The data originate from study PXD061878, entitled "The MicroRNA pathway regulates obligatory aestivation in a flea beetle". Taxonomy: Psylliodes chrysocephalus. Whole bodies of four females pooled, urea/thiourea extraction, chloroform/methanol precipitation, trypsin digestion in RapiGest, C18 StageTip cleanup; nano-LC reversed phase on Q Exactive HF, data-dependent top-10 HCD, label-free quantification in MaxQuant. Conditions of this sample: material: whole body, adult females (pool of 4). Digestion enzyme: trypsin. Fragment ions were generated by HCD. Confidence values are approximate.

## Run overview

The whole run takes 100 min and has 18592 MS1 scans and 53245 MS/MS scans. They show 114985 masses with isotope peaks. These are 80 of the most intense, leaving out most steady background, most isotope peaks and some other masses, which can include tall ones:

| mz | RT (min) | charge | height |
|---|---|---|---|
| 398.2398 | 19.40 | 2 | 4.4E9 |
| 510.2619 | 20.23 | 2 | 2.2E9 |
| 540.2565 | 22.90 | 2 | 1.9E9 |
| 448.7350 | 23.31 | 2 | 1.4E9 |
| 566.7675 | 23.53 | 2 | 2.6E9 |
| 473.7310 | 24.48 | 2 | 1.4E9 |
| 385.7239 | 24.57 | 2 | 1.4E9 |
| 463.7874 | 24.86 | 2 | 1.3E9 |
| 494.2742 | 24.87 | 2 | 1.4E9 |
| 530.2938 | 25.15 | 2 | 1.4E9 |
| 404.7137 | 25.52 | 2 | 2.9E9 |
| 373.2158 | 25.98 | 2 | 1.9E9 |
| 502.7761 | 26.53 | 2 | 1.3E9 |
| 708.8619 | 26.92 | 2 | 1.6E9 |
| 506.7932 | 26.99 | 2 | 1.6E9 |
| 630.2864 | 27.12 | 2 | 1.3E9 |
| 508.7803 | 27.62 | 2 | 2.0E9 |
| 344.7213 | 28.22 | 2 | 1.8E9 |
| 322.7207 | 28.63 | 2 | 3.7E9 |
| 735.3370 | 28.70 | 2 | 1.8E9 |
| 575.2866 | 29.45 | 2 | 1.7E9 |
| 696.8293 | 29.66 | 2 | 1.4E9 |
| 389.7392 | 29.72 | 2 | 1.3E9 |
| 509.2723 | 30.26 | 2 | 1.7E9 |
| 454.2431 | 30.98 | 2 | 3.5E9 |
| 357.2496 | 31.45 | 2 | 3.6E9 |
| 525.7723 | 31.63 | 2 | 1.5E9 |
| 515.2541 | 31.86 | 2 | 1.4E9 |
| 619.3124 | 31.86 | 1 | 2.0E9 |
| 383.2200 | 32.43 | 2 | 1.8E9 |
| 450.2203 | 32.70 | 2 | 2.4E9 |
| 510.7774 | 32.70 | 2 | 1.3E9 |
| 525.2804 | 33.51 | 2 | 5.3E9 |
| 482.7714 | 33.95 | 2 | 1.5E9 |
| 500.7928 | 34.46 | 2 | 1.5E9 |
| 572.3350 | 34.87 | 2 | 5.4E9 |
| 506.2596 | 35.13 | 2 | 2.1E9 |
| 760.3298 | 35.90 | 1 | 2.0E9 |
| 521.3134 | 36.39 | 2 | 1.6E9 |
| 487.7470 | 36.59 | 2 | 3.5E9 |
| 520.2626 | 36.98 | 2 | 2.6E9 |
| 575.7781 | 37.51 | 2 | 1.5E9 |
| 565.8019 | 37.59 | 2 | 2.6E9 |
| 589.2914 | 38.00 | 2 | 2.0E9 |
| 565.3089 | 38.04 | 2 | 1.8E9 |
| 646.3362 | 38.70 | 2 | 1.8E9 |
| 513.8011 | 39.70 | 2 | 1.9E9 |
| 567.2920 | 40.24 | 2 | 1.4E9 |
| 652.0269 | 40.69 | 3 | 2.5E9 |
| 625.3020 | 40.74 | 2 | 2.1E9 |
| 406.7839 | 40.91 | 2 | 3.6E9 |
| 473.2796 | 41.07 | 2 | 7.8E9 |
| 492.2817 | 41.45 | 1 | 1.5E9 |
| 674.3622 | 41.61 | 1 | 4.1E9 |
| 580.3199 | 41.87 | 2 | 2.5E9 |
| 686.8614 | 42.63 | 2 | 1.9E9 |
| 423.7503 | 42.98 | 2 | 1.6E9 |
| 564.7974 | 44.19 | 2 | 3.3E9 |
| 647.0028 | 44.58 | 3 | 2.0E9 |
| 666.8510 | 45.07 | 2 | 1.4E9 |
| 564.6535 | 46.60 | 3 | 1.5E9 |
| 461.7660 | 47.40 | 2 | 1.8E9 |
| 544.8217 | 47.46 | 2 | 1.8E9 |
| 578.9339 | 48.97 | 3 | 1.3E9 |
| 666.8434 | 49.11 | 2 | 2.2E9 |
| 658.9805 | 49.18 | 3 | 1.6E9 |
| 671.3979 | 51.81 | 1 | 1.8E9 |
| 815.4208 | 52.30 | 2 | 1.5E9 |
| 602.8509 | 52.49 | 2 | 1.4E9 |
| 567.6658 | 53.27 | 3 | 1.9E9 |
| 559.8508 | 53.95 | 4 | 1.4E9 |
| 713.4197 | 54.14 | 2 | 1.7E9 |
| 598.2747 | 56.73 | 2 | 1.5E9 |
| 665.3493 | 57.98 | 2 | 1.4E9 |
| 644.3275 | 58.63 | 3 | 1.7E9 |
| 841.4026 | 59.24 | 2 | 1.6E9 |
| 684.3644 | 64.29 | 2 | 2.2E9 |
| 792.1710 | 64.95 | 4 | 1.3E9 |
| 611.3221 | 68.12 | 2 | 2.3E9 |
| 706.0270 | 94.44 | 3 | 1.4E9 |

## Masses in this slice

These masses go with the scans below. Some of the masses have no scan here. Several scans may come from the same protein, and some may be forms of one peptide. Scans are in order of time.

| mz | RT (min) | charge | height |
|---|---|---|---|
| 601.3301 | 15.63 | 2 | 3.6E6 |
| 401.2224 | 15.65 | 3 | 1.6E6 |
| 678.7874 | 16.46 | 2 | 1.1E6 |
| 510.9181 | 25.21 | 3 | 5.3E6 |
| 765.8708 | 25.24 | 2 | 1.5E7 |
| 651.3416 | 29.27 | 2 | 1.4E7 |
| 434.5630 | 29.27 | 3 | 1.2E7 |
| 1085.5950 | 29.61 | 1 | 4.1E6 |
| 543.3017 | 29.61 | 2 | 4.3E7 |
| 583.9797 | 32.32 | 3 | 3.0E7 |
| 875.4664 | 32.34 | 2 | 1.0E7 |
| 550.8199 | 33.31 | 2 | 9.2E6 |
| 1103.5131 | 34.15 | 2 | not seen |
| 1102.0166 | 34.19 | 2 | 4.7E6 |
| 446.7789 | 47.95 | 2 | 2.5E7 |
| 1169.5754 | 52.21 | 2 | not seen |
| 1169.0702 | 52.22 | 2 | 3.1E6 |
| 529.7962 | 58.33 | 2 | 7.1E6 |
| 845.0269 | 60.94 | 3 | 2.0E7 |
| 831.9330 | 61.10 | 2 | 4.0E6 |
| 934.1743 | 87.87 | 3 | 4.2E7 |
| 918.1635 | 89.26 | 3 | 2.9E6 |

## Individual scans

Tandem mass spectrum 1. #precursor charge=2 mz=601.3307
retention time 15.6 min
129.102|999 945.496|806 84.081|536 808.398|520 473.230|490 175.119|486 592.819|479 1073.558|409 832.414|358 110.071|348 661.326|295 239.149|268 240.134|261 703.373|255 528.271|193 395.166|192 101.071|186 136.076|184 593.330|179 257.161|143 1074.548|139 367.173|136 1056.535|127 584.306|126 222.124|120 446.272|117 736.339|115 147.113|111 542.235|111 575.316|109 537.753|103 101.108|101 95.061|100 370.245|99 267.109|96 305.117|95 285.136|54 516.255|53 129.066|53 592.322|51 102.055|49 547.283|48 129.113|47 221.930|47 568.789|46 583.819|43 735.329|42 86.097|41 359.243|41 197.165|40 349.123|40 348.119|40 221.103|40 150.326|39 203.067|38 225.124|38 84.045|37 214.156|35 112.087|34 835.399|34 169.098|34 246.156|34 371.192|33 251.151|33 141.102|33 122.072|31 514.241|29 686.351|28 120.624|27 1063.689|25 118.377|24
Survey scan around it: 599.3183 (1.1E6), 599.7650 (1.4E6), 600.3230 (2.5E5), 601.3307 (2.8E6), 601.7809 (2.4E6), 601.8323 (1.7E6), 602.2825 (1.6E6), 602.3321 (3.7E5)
Proposed sequence: KQLEQESLAR, near certain
What each peak is: imm E-H2O 84.045; imm K-NH3 84.081; imm L/I 86.097; imm Q 101.071; a1 101.108; imm E 102.055; imm R-NH3 112.087; imm R 129.113; y1 175.119; b2-H2O 239.149; b2-NH3 240.134; y2 246.156; b2 257.161; y3 359.243; b3 370.245; internal QLE 371.192; y4 446.272; y5 575.316; prec-H2O++ 592.322; prec-NH3++ 592.819; y6-NH3 686.351; y6 703.373; y7 832.414; y8 945.496; y9-NH3 1056.535; y9 1073.558
Probable second peptide in the scan: GAEHFNSAVDR [z=2] - b2 129.066; b4 395.166; b5 542.235; y5 547.283; y6 661.326; y7 808.398

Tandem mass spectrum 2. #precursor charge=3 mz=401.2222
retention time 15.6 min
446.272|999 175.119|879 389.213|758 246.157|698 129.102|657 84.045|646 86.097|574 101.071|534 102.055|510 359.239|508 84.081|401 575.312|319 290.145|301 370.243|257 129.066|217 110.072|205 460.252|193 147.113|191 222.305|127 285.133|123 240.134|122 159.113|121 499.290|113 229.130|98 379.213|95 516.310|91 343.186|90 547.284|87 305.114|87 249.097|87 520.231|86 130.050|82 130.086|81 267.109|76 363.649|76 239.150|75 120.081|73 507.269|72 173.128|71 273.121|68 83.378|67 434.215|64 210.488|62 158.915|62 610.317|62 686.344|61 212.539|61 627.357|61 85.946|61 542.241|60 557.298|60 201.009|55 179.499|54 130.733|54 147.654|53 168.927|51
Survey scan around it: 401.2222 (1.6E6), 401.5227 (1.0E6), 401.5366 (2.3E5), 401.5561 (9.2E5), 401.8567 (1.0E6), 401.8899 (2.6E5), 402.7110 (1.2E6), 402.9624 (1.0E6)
Same neutral mass as scan 1, in a different charge state and at about the same time. The peaks in common include that scan's b3, y1, y2, y3, y4 and y5.
Proposed sequence: KQLEQESLAR, near certain
What each peak is: imm E-H2O 84.045; imm K-NH3 84.081; imm L/I 86.097; imm Q 101.071; imm E 102.055; b2-H2O++ 120.081; y1 175.119; y2-NH3 229.130; b2-H2O 239.150; b2-NH3 240.134; y2 246.157; y6-H2O++ 343.186; y3 359.239; b3 370.243; y4 446.272; b4 499.290; y5-H2O 557.298; y5 575.312; b5-NH3 610.317; b5 627.357; y6-NH3 686.344

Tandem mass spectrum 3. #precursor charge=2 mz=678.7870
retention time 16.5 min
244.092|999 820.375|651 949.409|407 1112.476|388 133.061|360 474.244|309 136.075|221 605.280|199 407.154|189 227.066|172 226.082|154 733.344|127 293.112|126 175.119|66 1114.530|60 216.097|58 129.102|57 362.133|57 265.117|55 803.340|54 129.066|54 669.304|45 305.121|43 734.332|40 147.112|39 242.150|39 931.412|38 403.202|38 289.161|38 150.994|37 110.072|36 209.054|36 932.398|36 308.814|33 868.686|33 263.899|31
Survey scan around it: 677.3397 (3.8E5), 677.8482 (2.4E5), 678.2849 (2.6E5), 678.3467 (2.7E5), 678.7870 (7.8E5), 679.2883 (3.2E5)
Proposed sequence: DQYESQMANNR isolated at M+1, near certain
What each peak is: imm Y 136.075; y1 175.119; a2 216.097; b2-H2O 226.082; b2-NH3 227.066; b2 244.092; internal YE-CO 265.117; y2 289.161; internal YE 293.112; y3 403.202; b3 407.154; y4 474.244; y5 605.280; y6 733.344; y7-NH3 803.340; y7 820.375; y8-H2O 931.412; y8-NH3 932.398; y8 949.409; y9 1112.476

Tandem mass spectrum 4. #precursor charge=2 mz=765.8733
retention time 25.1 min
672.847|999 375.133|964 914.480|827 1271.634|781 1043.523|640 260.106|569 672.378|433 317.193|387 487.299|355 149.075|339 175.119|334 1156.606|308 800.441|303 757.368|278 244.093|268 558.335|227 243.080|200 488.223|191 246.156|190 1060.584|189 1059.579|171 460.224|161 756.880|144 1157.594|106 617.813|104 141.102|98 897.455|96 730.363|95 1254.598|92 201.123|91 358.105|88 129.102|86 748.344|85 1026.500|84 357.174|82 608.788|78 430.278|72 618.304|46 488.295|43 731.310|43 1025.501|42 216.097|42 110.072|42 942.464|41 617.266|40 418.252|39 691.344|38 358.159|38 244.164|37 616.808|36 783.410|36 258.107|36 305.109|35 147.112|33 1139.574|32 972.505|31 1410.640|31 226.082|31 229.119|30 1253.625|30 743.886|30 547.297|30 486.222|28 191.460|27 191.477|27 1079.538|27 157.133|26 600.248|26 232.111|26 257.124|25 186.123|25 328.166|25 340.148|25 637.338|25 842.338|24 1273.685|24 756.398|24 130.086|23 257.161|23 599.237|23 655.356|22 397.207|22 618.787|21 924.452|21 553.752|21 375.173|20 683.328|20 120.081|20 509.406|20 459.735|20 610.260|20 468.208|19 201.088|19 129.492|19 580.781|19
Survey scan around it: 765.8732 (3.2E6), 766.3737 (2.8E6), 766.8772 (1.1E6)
Proposed sequence: MQDLENQNAGLAAR, near certain
What each peak is: y1 175.119; internal DL-CO 201.123; internal QD-CO 216.097; internal DL 229.119; a2 232.111; b2-NH3 243.080; internal QD 244.093; y2 246.156; b2 260.106; y3 317.193; internal DLE-H2O 340.148; internal QDL 357.174; b3-NH3 358.105; internal DLE 358.159; b3 375.133; y4 430.278; a4 460.224; internal QDLE 486.222; y5 487.299; b4 488.223; y6 558.335; b5 617.266; y7-NH3 655.356; y7 672.378; y13-H2O++ 691.344; b6 731.310; y8-NH3 783.410; y8 800.441; b7-NH3 842.338; y9-NH3 897.455; y9 914.480; y10-NH3 1026.500; y10 1043.523; y11-NH3 1139.574; y11 1156.606; y12-H2O 1253.625; y12-NH3 1254.598; y12 1271.634

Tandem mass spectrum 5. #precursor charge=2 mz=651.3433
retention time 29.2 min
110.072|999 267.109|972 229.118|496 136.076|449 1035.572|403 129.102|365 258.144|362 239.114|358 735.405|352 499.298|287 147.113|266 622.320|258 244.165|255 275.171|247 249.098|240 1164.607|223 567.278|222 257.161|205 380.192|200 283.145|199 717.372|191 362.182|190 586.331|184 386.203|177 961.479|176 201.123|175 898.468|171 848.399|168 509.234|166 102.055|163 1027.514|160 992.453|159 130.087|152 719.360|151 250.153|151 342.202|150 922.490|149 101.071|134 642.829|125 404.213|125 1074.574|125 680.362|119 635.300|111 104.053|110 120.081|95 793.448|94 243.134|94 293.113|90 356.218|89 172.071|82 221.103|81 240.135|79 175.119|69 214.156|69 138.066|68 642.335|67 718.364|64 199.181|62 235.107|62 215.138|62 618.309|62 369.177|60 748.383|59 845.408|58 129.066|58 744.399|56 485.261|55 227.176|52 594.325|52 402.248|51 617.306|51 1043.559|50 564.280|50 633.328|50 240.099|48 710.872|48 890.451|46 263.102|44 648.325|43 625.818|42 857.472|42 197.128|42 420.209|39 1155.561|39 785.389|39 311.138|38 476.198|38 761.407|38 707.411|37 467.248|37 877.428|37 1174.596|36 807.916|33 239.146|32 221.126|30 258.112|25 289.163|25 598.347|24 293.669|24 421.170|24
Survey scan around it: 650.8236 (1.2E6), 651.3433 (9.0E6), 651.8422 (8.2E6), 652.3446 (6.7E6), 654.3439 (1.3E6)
Proposed sequence: HEIELLYEQK, near certain
What each peak is: imm Q 101.071; imm E 102.055; imm H 110.072; y1-H2O 129.102; y1-NH3 130.087; imm Y 136.076; y1 147.113; internal LL-CO 199.181; internal EI-CO 215.138; internal LL 227.176; a2 239.114; internal EI 243.134; b2-H2O 249.098; y2-H2O 257.161; y2-NH3 258.144; b2 267.109; y2 275.171; internal YE 293.113; internal IEL 356.218; b3-H2O 362.182; b3 380.192; y3-H2O 386.203; y3 404.213; internal YEQ 421.170; internal EIEL 485.261; b4 509.234; y4 567.278; a5 594.325; b5 622.320; prec-H2O++ 642.335; prec-NH3++ 642.829; y5 680.362; a6 707.411; b6 735.405; y6 793.448; b7 898.468; y7 922.490; b8 1027.514; y8 1035.572; b9 1155.561; y9 1164.607
Probable second peptide in the scan: VEILETGTTDPK [z=2] - b2 229.118; y2 244.165; b3 342.202; y6 618.309; y7 719.360; y8 848.399; y9 961.479; y10 1074.574

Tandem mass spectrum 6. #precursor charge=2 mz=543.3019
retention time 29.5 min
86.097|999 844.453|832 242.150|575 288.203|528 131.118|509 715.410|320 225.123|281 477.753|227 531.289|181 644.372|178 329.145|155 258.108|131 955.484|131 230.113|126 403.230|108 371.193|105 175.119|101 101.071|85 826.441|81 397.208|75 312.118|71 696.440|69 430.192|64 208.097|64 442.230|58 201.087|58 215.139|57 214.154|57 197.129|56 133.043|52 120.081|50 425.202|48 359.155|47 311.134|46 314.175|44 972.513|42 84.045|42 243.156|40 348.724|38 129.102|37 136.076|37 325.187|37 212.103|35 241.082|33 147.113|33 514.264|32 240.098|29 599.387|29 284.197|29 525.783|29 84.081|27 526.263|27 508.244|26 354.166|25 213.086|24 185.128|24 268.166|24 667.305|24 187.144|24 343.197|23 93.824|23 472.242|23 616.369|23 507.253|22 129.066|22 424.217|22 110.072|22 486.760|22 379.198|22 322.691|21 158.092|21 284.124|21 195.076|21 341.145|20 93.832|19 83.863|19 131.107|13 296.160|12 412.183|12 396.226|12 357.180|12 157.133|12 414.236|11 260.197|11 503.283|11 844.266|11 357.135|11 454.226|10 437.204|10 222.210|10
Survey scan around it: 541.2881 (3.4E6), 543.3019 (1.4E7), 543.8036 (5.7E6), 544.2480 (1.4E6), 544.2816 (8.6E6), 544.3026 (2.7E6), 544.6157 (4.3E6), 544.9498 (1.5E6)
Proposed sequence: LQEALQDLR, near certain
What each peak is: imm E-H2O 84.045; imm L/I 86.097; imm Q 101.071; internal AL-CO 157.133; y1-NH3 158.092; y1 175.119; internal AL 185.128; internal EA 201.087; a2 214.154; b2-NH3 225.123; internal QE-CO 230.113; internal QE-H2O 240.098; b2 242.150; internal QE 258.108; y2 288.203; internal QEA-H2O 311.134; y5-NH3++ 314.175; y5++ 322.691; internal QEA 329.145; a3 343.197; b3-NH3 354.166; b3 371.193; y3 403.230; a4 414.236; b4-H2O 424.217; b4-NH3 425.202; b4 442.230; y8-H2O++ 477.753; y8++ 486.760; y4-NH3 514.264; y4 531.289; y5 644.372; y6 715.410; y7-H2O 826.441; y7 844.453; y8-NH3 955.484; y8 972.513

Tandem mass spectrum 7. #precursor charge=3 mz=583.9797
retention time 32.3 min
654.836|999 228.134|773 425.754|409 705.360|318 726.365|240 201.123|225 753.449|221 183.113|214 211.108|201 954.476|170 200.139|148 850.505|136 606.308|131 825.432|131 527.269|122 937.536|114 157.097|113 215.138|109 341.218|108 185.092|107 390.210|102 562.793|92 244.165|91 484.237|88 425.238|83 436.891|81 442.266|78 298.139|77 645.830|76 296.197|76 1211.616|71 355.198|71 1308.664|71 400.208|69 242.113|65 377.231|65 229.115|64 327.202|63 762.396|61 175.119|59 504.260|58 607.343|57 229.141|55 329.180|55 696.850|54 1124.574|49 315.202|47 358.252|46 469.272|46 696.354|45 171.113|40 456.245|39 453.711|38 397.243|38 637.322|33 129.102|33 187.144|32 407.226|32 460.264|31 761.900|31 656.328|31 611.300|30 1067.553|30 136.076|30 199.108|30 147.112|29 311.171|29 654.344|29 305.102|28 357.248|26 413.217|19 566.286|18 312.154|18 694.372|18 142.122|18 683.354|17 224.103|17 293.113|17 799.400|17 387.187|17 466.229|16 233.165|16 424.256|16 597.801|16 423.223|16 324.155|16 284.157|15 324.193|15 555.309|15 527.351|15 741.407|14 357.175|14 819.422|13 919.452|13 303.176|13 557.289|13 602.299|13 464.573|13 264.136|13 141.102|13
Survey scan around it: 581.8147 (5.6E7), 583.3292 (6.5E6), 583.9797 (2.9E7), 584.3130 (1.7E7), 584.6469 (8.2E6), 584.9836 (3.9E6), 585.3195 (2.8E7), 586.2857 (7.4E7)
Proposed sequence: LNITPSGLEVAQHSQR, near certain
What each peak is: internal PS-CO 157.097; internal GL 171.113; y1 175.119; internal PS 185.092; internal IT-CO 187.144; internal TP 199.108; a2 200.139; b2-NH3 211.108; internal IT 215.138; internal PSG-H2O 224.103; b2 228.134; internal PSG 242.113; y4++ 264.136; y2 303.176; internal NIT-H2O 311.171; b3-NH3 324.193; internal NIT 329.180; b3 341.218; internal PSGL 355.198; internal SGLE 387.187; y3 390.210; y7++ 413.217; b4-H2O 424.256; b4-NH3 425.238; b4 442.266; internal PSGLE 484.237; y4 527.269; y10++ 562.793; y11-NH3++ 597.801; y11++ 606.308; y5-H2O 637.322; y12-H2O++ 645.830; y12++ 654.836; y13-H2O++ 696.354; y13-NH3++ 696.850; y13++ 705.360; y6 726.365; y14++ 761.900; y7 825.432; y8 954.476; y9 1067.553; y10 1124.574; y11 1211.616; y12 1308.664

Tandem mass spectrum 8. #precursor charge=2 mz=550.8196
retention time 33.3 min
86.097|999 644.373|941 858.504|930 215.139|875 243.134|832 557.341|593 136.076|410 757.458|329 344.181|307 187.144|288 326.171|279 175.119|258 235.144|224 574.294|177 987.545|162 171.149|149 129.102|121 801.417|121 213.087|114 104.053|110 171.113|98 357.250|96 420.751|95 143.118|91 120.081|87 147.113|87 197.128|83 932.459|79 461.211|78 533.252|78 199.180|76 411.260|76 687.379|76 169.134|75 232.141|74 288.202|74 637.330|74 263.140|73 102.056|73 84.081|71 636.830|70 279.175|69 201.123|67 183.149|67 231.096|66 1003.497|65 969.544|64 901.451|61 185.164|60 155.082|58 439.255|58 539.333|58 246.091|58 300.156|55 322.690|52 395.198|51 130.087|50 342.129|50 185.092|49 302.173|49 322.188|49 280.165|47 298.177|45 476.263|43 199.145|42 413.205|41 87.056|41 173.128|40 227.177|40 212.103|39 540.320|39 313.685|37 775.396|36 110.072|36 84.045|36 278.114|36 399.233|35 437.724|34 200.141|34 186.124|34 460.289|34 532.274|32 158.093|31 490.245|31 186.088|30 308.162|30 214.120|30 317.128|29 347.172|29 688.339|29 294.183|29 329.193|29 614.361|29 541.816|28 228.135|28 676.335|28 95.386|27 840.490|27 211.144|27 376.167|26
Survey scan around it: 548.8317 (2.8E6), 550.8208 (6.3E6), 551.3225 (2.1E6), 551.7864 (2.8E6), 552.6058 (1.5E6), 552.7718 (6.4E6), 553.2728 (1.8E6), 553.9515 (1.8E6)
Proposed sequence: IETISPTALR, near certain
What each peak is: imm E-H2O 84.045; imm L/I 86.097; imm E 102.056; y1-NH3 158.093; internal IS-CO 173.128; y1 175.119; internal SP 185.092; internal IS 201.123; internal ET-H2O 213.087; a2 215.139; internal ET 231.096; b2 243.134; y5++ 279.175; internal ISP-H2O 280.165; y2 288.202; internal ISP 298.177; internal TIS 302.173; y6-H2O++ 313.685; y6++ 322.690; b3-H2O 326.171; b3 344.181; y8-H2O++ 420.751; b4-H2O 439.255; y4 460.289; y5-H2O 539.333; prec-H2O++ 541.816; y5 557.341; y6 644.373; y7 757.458; y8-H2O 840.490; y8 858.504; y9-H2O 969.544; y9 987.545

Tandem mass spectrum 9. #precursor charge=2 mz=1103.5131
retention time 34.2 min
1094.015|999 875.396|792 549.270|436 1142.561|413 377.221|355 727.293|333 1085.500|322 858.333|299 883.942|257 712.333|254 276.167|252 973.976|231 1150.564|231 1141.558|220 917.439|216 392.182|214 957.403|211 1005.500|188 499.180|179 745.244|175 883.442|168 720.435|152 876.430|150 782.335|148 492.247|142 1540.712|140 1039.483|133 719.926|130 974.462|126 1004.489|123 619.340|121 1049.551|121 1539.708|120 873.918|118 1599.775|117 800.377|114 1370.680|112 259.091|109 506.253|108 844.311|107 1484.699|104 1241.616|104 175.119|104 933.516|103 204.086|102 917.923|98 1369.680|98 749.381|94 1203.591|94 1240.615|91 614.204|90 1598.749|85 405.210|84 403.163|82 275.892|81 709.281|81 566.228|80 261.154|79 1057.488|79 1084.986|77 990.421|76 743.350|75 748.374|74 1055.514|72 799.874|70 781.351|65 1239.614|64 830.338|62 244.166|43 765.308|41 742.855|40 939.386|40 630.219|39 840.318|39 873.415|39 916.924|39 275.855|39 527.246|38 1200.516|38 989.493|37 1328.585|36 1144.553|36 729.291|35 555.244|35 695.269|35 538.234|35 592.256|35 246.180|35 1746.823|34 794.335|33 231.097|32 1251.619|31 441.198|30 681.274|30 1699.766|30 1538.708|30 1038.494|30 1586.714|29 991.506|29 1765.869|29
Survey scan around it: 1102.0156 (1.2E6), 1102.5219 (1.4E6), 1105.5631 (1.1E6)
Proposed sequence: EELSFNDQ[+0.9840]VHQQELTETR isolated at M+2, very likely
What each peak is: y1 175.119; a2 231.097; b2 259.091; y2 276.167; y3 405.210; b4-H2O 441.198; y4 506.253; b10-NH3++ 592.256; y5 619.340; y12++ 742.855; y12++ M+1 743.350; y6 748.374; y6 M+1 749.381; y13++ 799.874; y13++ M+1 800.377; y14++ 873.415; y14++ M+1 873.918; y7 876.430; y15++ 916.924; y8 1004.489; y8 M+1 1005.500; prec-NH3++ 1094.015; y9 1141.558; y9 M+1 1142.561; b10 1200.516; y10 1240.615; y10 M+1 1241.616; b11 1328.585; y11 1369.680; y11 M+1 1370.680; y12 1484.699; y13 1598.749

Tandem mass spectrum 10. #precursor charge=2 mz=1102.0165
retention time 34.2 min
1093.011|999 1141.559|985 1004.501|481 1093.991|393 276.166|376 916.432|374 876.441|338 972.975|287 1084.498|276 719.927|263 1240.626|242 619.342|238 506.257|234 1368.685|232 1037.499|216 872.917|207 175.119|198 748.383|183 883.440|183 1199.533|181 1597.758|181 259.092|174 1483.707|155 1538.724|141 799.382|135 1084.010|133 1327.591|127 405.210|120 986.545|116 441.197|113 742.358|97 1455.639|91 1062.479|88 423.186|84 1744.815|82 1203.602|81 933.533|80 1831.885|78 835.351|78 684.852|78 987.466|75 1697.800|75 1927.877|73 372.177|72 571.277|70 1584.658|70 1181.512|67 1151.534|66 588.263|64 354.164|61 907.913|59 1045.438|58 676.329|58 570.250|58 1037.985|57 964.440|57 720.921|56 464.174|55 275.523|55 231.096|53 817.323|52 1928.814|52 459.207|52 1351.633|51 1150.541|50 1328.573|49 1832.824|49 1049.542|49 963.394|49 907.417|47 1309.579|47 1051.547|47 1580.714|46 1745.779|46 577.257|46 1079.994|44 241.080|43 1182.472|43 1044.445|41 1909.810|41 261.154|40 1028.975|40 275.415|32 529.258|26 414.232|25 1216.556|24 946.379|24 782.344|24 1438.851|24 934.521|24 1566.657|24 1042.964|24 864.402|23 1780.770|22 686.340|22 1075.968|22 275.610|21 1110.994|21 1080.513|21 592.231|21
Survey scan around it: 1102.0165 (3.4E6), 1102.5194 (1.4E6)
Proposed sequence: EELSFNDQVHQQELTETR, near certain
What each peak is: y1 175.119; a2 231.096; b2-H2O 241.080; b2 259.092; y2 276.166; b3-H2O 354.164; b3 372.177; y3 405.210; b4-H2O 441.197; b4 459.207; internal SFND 464.174; y4 506.257; y9++ 571.277; b5-H2O 588.263; y5 619.342; y11-NH3++ 676.329; y11++ 684.852; y12++ 742.358; y6 748.383; y13++ 799.382; b7 835.351; y14-NH3++ 864.402; y14++ 872.917; y7 876.441; y15-H2O++ 907.417; y15-NH3++ 907.913; y15++ 916.432; b8-NH3 946.379; b16++ 964.440; y16++ 972.975; y8-NH3 987.466; y8 1004.501; y17-NH3++ 1028.975; y17++ 1037.499; b9-NH3 1045.438; b9 1062.479; prec-H2O++ 1093.011; y9 1141.559; b10-H2O 1181.512; b10 1199.533; y10 1240.626; b11-H2O 1309.579; b11 1327.591; y11 1368.685; b12 1455.639; y12 1483.707; y13-NH3 1580.714; y13 1597.758; y14 1744.815; b16 1927.877

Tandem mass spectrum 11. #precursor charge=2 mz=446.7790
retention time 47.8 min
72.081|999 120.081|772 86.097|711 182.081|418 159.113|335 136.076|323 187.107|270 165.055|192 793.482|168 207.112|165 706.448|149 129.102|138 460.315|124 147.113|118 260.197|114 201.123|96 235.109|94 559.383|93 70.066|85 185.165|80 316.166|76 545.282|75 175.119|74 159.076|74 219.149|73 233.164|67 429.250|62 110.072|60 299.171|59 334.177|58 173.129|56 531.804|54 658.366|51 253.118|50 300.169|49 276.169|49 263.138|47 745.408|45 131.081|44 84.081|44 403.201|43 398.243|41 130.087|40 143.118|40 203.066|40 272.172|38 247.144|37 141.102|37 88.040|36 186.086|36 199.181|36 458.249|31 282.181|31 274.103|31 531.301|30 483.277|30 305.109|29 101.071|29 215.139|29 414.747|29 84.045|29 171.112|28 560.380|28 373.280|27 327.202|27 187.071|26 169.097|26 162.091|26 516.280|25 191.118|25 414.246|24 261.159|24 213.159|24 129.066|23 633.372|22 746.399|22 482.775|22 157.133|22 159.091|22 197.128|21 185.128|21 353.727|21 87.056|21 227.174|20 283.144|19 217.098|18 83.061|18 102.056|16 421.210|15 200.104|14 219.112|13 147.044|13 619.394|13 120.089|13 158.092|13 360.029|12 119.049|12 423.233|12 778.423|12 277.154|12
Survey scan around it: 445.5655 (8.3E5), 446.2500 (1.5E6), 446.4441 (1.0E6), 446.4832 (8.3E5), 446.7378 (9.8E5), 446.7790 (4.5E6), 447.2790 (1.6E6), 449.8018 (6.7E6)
Proposed sequence: VSFVSILK, near certain
What each peak is: imm V 72.081; imm K-NH3 84.081; imm L/I 86.097; imm F 120.081; y1-H2O 129.102; y1-NH3 130.087; y1 147.113; a2 159.113; b2-H2O 169.097; internal SI-CO 173.129; b2 187.107; internal IL-CO 199.181; internal SI 201.123; internal SF-CO 207.112; internal SF-H2O 217.098; internal FV-CO 219.149; internal IL 227.174; internal SF 235.109; internal FV 247.144; y2 260.197; b3-H2O 316.166; b3 334.177; y6++ 353.727; y3 373.280; internal SFVS 421.210; y4 460.315; y5 559.383; b6 633.372; y6 706.448; y7 793.482

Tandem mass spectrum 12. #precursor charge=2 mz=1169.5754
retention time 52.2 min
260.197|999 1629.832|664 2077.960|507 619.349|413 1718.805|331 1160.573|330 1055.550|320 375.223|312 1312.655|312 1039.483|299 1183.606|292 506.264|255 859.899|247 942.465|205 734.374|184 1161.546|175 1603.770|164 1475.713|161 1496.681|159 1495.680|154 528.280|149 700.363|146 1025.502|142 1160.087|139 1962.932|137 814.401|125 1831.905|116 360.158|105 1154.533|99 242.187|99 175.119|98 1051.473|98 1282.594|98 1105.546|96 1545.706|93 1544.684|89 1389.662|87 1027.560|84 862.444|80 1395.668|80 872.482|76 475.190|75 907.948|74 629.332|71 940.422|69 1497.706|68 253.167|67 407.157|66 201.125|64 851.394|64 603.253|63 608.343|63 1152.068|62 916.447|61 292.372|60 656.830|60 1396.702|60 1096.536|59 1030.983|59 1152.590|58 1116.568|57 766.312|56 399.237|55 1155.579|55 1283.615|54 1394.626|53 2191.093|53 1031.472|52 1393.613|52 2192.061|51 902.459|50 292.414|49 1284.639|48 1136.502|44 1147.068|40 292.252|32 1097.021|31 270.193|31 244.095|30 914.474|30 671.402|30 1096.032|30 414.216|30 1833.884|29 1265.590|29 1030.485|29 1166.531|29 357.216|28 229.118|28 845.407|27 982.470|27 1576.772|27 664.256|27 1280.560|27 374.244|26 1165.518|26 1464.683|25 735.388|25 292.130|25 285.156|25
Proposed sequence: LREETANQLQEYQDLMDIK isolated at M+1, near certain
What each peak is: internal DL-CO 201.125; internal DL 229.118; y2-H2O 242.187; internal QD 244.095; b2-NH3 253.167; y2 260.197; b2 270.193; internal YQ 292.130; y3-H2O 357.216; internal DLM 360.158; y3 375.223; b3 399.237; internal YQD 407.157; y4 506.264; b4 528.280; y5 619.349; b5 629.332; b11++ 656.830; b6 700.363; y6 734.374; b7 814.401; y7-NH3 845.407; b14-NH3++ 851.394; b14++ 859.899; y7 862.444; b15-NH3++ 907.948; a8 914.474; b15++ 916.447; b8 942.465; y8 1025.502; a9 1027.560; b17-H2O++ 1030.485; b17-NH3++ 1030.983; b17++ 1039.483; b9 1055.550; b18++ 1096.032; b18++ M+1 1096.536; y9 1154.533; prec-H2O++ 1160.087; prec-NH3++ 1160.573; b10 1183.606; y10-NH3 1265.590; y10 1282.594; b11 1312.655; y11 1395.668; b12 1475.713; b13 1603.770; b14 1718.805; b15 1831.905; b16 1962.932; b17 2077.960

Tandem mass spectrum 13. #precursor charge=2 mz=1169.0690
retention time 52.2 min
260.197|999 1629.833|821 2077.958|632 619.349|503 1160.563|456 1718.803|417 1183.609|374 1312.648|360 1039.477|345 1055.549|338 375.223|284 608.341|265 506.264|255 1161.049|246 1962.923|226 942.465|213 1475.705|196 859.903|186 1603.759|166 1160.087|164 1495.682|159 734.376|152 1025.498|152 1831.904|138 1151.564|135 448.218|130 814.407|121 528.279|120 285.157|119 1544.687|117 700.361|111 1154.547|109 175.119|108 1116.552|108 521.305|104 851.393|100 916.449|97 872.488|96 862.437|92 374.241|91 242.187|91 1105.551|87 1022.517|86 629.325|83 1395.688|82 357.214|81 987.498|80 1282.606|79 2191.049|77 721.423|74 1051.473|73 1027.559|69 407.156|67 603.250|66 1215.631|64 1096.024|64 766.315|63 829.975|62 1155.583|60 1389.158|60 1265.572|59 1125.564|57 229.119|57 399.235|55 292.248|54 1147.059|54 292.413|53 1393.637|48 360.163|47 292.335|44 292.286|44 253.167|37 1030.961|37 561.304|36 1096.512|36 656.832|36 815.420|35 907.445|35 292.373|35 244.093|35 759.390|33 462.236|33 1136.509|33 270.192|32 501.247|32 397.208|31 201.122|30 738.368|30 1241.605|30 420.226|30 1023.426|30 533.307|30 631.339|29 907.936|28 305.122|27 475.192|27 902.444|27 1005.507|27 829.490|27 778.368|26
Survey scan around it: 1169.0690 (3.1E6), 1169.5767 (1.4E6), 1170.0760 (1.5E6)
Proposed sequence: LREETANQLQEYQDLMDIK, near certain
What each peak is: internal DL-CO 201.122; internal DL 229.119; y2-H2O 242.187; internal QD 244.093; b2-NH3 253.167; y2 260.197; b2 270.192; y3-H2O 357.214; y3 375.223; b3 399.235; internal YQD 407.156; y4 506.264; b4 528.279; y5 619.349; b5 629.325; b11++ 656.832; b6 700.361; y6 734.376; b12++ 738.368; b7 814.407; b14-NH3++ 851.393; b14++ 859.903; y7 862.437; b15-H2O++ 907.445; b15-NH3++ 907.936; b15++ 916.449; b8 942.465; y8 1025.498; a9 1027.559; b17-NH3++ 1030.961; b17++ 1039.477; b9 1055.549; b18++ 1096.024; y9 1154.547; prec-H2O++ 1160.087; prec-NH3++ 1160.563; b10 1183.609; y10-NH3 1265.572; y10 1282.606; b11 1312.648; y11 1395.688; b12 1475.705; b13 1603.759; b14 1718.803; b15 1831.904; b16 1962.923; b17 2077.958; b18 2191.049

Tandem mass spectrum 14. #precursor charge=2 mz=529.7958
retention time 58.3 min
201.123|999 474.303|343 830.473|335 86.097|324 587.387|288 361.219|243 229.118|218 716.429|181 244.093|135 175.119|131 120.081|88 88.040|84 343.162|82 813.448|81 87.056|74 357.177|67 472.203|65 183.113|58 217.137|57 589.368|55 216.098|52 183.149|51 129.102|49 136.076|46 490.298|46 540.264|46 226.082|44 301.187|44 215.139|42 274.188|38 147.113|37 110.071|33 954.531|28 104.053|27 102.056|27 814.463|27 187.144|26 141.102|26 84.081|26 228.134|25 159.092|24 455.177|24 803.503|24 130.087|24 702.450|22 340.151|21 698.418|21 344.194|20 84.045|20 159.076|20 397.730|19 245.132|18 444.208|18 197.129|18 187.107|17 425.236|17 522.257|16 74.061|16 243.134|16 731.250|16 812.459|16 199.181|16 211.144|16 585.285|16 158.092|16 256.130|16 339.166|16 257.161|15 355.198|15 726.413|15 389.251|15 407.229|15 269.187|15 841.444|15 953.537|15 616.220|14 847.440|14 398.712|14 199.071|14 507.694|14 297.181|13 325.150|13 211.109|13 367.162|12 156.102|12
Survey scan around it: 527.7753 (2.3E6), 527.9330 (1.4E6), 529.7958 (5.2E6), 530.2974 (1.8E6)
Proposed sequence: DLNELLSVR, near certain
What each peak is: imm E-H2O 84.045; imm L/I 86.097; imm N 87.056; a1 88.040; imm E 102.056; y1-NH3 158.092; y1 175.119; internal SV 187.107; a2 201.123; b2-H2O 211.109; internal EL-CO 215.139; internal NE-H2O 226.082; internal LN 228.134; b2 229.118; internal EL 243.134; internal NE 244.093; y2-NH3 257.161; y2 274.188; b3-H2O 325.150; internal LNE-H2O 339.166; b3 343.162; y3-NH3 344.194; internal LNE 357.177; y3 361.219; y7-NH3++ 407.229; a4 444.208; b4-NH3 455.177; b4 472.203; y4 474.303; b5 585.285; y5 587.387; y6-H2O 698.418; y6 716.429; y7-H2O 812.459; y7-NH3 813.448; y7 830.473
Probable second peptide in the scan: ASGDVPSAVTLVTTIR [z=3] - b2 159.076; b3 216.098; y3 389.251; y4 490.298; y5 589.368; y6 702.450; y7 803.503

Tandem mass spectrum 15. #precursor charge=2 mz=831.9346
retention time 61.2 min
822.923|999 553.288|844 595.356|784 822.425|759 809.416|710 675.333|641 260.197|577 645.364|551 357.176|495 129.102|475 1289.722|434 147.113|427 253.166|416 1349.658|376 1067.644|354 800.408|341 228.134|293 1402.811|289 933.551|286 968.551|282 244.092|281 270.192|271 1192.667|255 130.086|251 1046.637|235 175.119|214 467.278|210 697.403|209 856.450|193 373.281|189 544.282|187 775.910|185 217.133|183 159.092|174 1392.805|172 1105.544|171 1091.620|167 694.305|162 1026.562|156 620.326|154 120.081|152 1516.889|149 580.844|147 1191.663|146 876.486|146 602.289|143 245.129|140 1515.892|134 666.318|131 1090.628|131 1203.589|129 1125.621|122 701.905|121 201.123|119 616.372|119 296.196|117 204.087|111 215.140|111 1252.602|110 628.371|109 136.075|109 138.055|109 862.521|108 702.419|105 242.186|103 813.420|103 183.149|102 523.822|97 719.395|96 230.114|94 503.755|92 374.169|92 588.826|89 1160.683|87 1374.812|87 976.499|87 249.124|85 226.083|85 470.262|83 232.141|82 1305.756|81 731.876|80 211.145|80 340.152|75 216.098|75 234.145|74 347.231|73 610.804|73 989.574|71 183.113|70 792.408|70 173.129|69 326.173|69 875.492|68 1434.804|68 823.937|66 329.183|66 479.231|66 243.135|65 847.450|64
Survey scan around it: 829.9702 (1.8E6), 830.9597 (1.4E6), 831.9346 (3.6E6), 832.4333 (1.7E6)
Proposed sequence: LSIPFEEQVSGELSK, near certain
What each peak is: imm F 120.081; y1-H2O 129.102; y1-NH3 130.086; y1 147.113; a2 173.129; b2-H2O 183.113; b2 201.123; y2 234.145; b3-H2O 296.196; y3 347.231; internal EQV 357.176; internal PFE 374.169; y6 620.326; y12++ 675.333; y7 719.395; y13++ 731.876; prec-H2O++ 822.923; y8 847.450; y9 976.499; y10 1105.544; y11 1252.602; y12 1349.658
Probable second peptide in the scan: IRPLDGPLAINEILK [z=2] - y2 260.197; b2 270.192; y3 373.281; b5 595.356; b8 862.521; b9 933.551; b10 1046.637; y10 1067.644; b11 1160.683; b12 1289.722; y13 1392.805; b13 1402.811; b14 1515.892

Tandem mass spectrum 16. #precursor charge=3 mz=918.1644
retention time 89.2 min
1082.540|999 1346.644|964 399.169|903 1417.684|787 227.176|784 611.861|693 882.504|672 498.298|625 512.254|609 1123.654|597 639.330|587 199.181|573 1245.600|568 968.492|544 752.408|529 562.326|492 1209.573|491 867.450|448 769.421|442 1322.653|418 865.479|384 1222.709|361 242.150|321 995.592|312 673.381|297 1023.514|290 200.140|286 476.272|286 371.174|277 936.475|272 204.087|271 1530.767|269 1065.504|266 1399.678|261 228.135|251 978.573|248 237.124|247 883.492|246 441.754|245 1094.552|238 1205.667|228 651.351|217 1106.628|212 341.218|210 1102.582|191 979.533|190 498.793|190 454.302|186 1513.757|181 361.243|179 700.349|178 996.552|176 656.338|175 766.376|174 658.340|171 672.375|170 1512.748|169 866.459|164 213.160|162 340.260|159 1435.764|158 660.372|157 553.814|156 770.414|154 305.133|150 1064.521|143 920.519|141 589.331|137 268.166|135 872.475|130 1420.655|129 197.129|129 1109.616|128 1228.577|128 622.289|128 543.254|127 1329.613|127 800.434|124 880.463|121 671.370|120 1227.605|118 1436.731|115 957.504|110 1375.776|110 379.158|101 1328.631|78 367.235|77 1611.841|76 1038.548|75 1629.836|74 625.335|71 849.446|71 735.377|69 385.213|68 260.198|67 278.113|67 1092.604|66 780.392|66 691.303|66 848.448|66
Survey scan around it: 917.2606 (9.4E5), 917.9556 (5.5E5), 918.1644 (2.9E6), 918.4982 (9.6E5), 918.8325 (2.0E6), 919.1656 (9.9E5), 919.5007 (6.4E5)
Proposed sequence: LLINSNNLLQVLATYNTDIYDTIK, near certain
What each peak is: a2 199.181; internal IN-CO 200.140; internal VL 213.160; b2 227.176; internal IN 228.135; internal LQ 242.150; y2 260.198; internal YN 278.113; b3 340.260; internal LIN 341.218; y3 361.243; b4 454.302; y4 476.272; y5 639.330; b7 769.421; b8-NH3 865.479; y7 867.450; y23+++ 880.463; b8 882.504; y8 968.492; b9-NH3 978.573; b9 995.592; y9-H2O 1064.521; y9-NH3 1065.504; y9 1082.540; b10-NH3 1106.628; b10 1123.654; b11 1222.709; y10-NH3 1228.577; y10 1245.600; y11-H2O 1328.631; y11-NH3 1329.613; y11 1346.644; y12-H2O 1399.678; y12 1417.684; y13-H2O 1512.748; y13-NH3 1513.757; y13 1530.767; y14-H2O 1611.841; y14 1629.836

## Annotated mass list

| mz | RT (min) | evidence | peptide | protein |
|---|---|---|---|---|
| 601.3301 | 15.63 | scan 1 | KQLEQESLAR | Lamin (A0A9P0CK42) |
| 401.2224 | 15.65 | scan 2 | KQLEQESLAR | Lamin (A0A9P0CK42) |
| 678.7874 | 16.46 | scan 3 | DQYESQMANNR isolated at M+1 | Lamin (A0A9P0CK42) |
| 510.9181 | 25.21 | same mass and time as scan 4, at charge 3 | MQDLENQNAGLAAR | Lamin (A0A9P0CK42) |
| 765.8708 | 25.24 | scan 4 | MQDLENQNAGLAAR | Lamin (A0A9P0CK42) |
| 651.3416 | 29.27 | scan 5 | HEIELLYEQK | Lamin (A0A9P0CK42) |
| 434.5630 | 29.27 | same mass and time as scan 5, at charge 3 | HEIELLYEQK | Lamin (A0A9P0CK42) |
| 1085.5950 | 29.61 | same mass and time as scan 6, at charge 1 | LQEALQDLR | Lamin (A0A9P0CK42) |
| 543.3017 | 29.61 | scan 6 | LQEALQDLR | Lamin (A0A9P0CK42) |
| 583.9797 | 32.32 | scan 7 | LNITPSGLEVAQHSQR | Lamin (A0A9P0CK42) |
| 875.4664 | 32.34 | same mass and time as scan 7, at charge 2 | LNITPSGLEVAQHSQR | Lamin (A0A9P0CK42) |
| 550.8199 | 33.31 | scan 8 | IETISPTALR | Uncharacterized protein (A0A9P0GGH5) |
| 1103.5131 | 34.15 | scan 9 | EELSFNDQ[+0.9840]VHQQELTETR isolated at M+2 | Lamin (A0A9P0CK42) |
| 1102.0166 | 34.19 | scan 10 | EELSFNDQVHQQELTETR | Lamin (A0A9P0CK42) |
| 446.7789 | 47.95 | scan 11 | VSFVSILK | Uncharacterized protein (A0A9P0GGH5) |
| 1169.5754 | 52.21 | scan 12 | LREETANQLQEYQDLMDIK isolated at M+1 | Lamin (A0A9P0CK42) |
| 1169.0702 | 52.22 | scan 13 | LREETANQLQEYQDLMDIK | Lamin (A0A9P0CK42) |
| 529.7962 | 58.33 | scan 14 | DLNELLSVR | Uncharacterized protein (A0A9P0GGH5) |
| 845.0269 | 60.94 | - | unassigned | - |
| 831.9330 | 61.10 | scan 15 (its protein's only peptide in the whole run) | LSIPFEEQVSGELSK | ribonuclease III (A0A9P0D668) (rests on one peptide) |
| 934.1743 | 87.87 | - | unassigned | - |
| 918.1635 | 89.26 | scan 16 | LLINSNNLLQVLATYNTDIYDTIK | Uncharacterized protein (A0A9P0GGH5) |

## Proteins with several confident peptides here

- Scans 1, 2, 3, 4, 5, 6, 7, 9, 10, 12 and 13: 8 peptides of Lamin (PSYICH_LOCUS3194, A0A9P0CK42). These scans cover residues 181-190, 202-219, 241-270, 306-319, 348-366 and 387-402 of its 584 residues.
- Scans 8, 11, 14 and 16: 4 peptides of Uncharacterized protein (PSYICH_LOCUS12538, A0A9P0GGH5). These scans cover residues 50-73, 183-191, 336-345 and 418-425 of its 462 residues.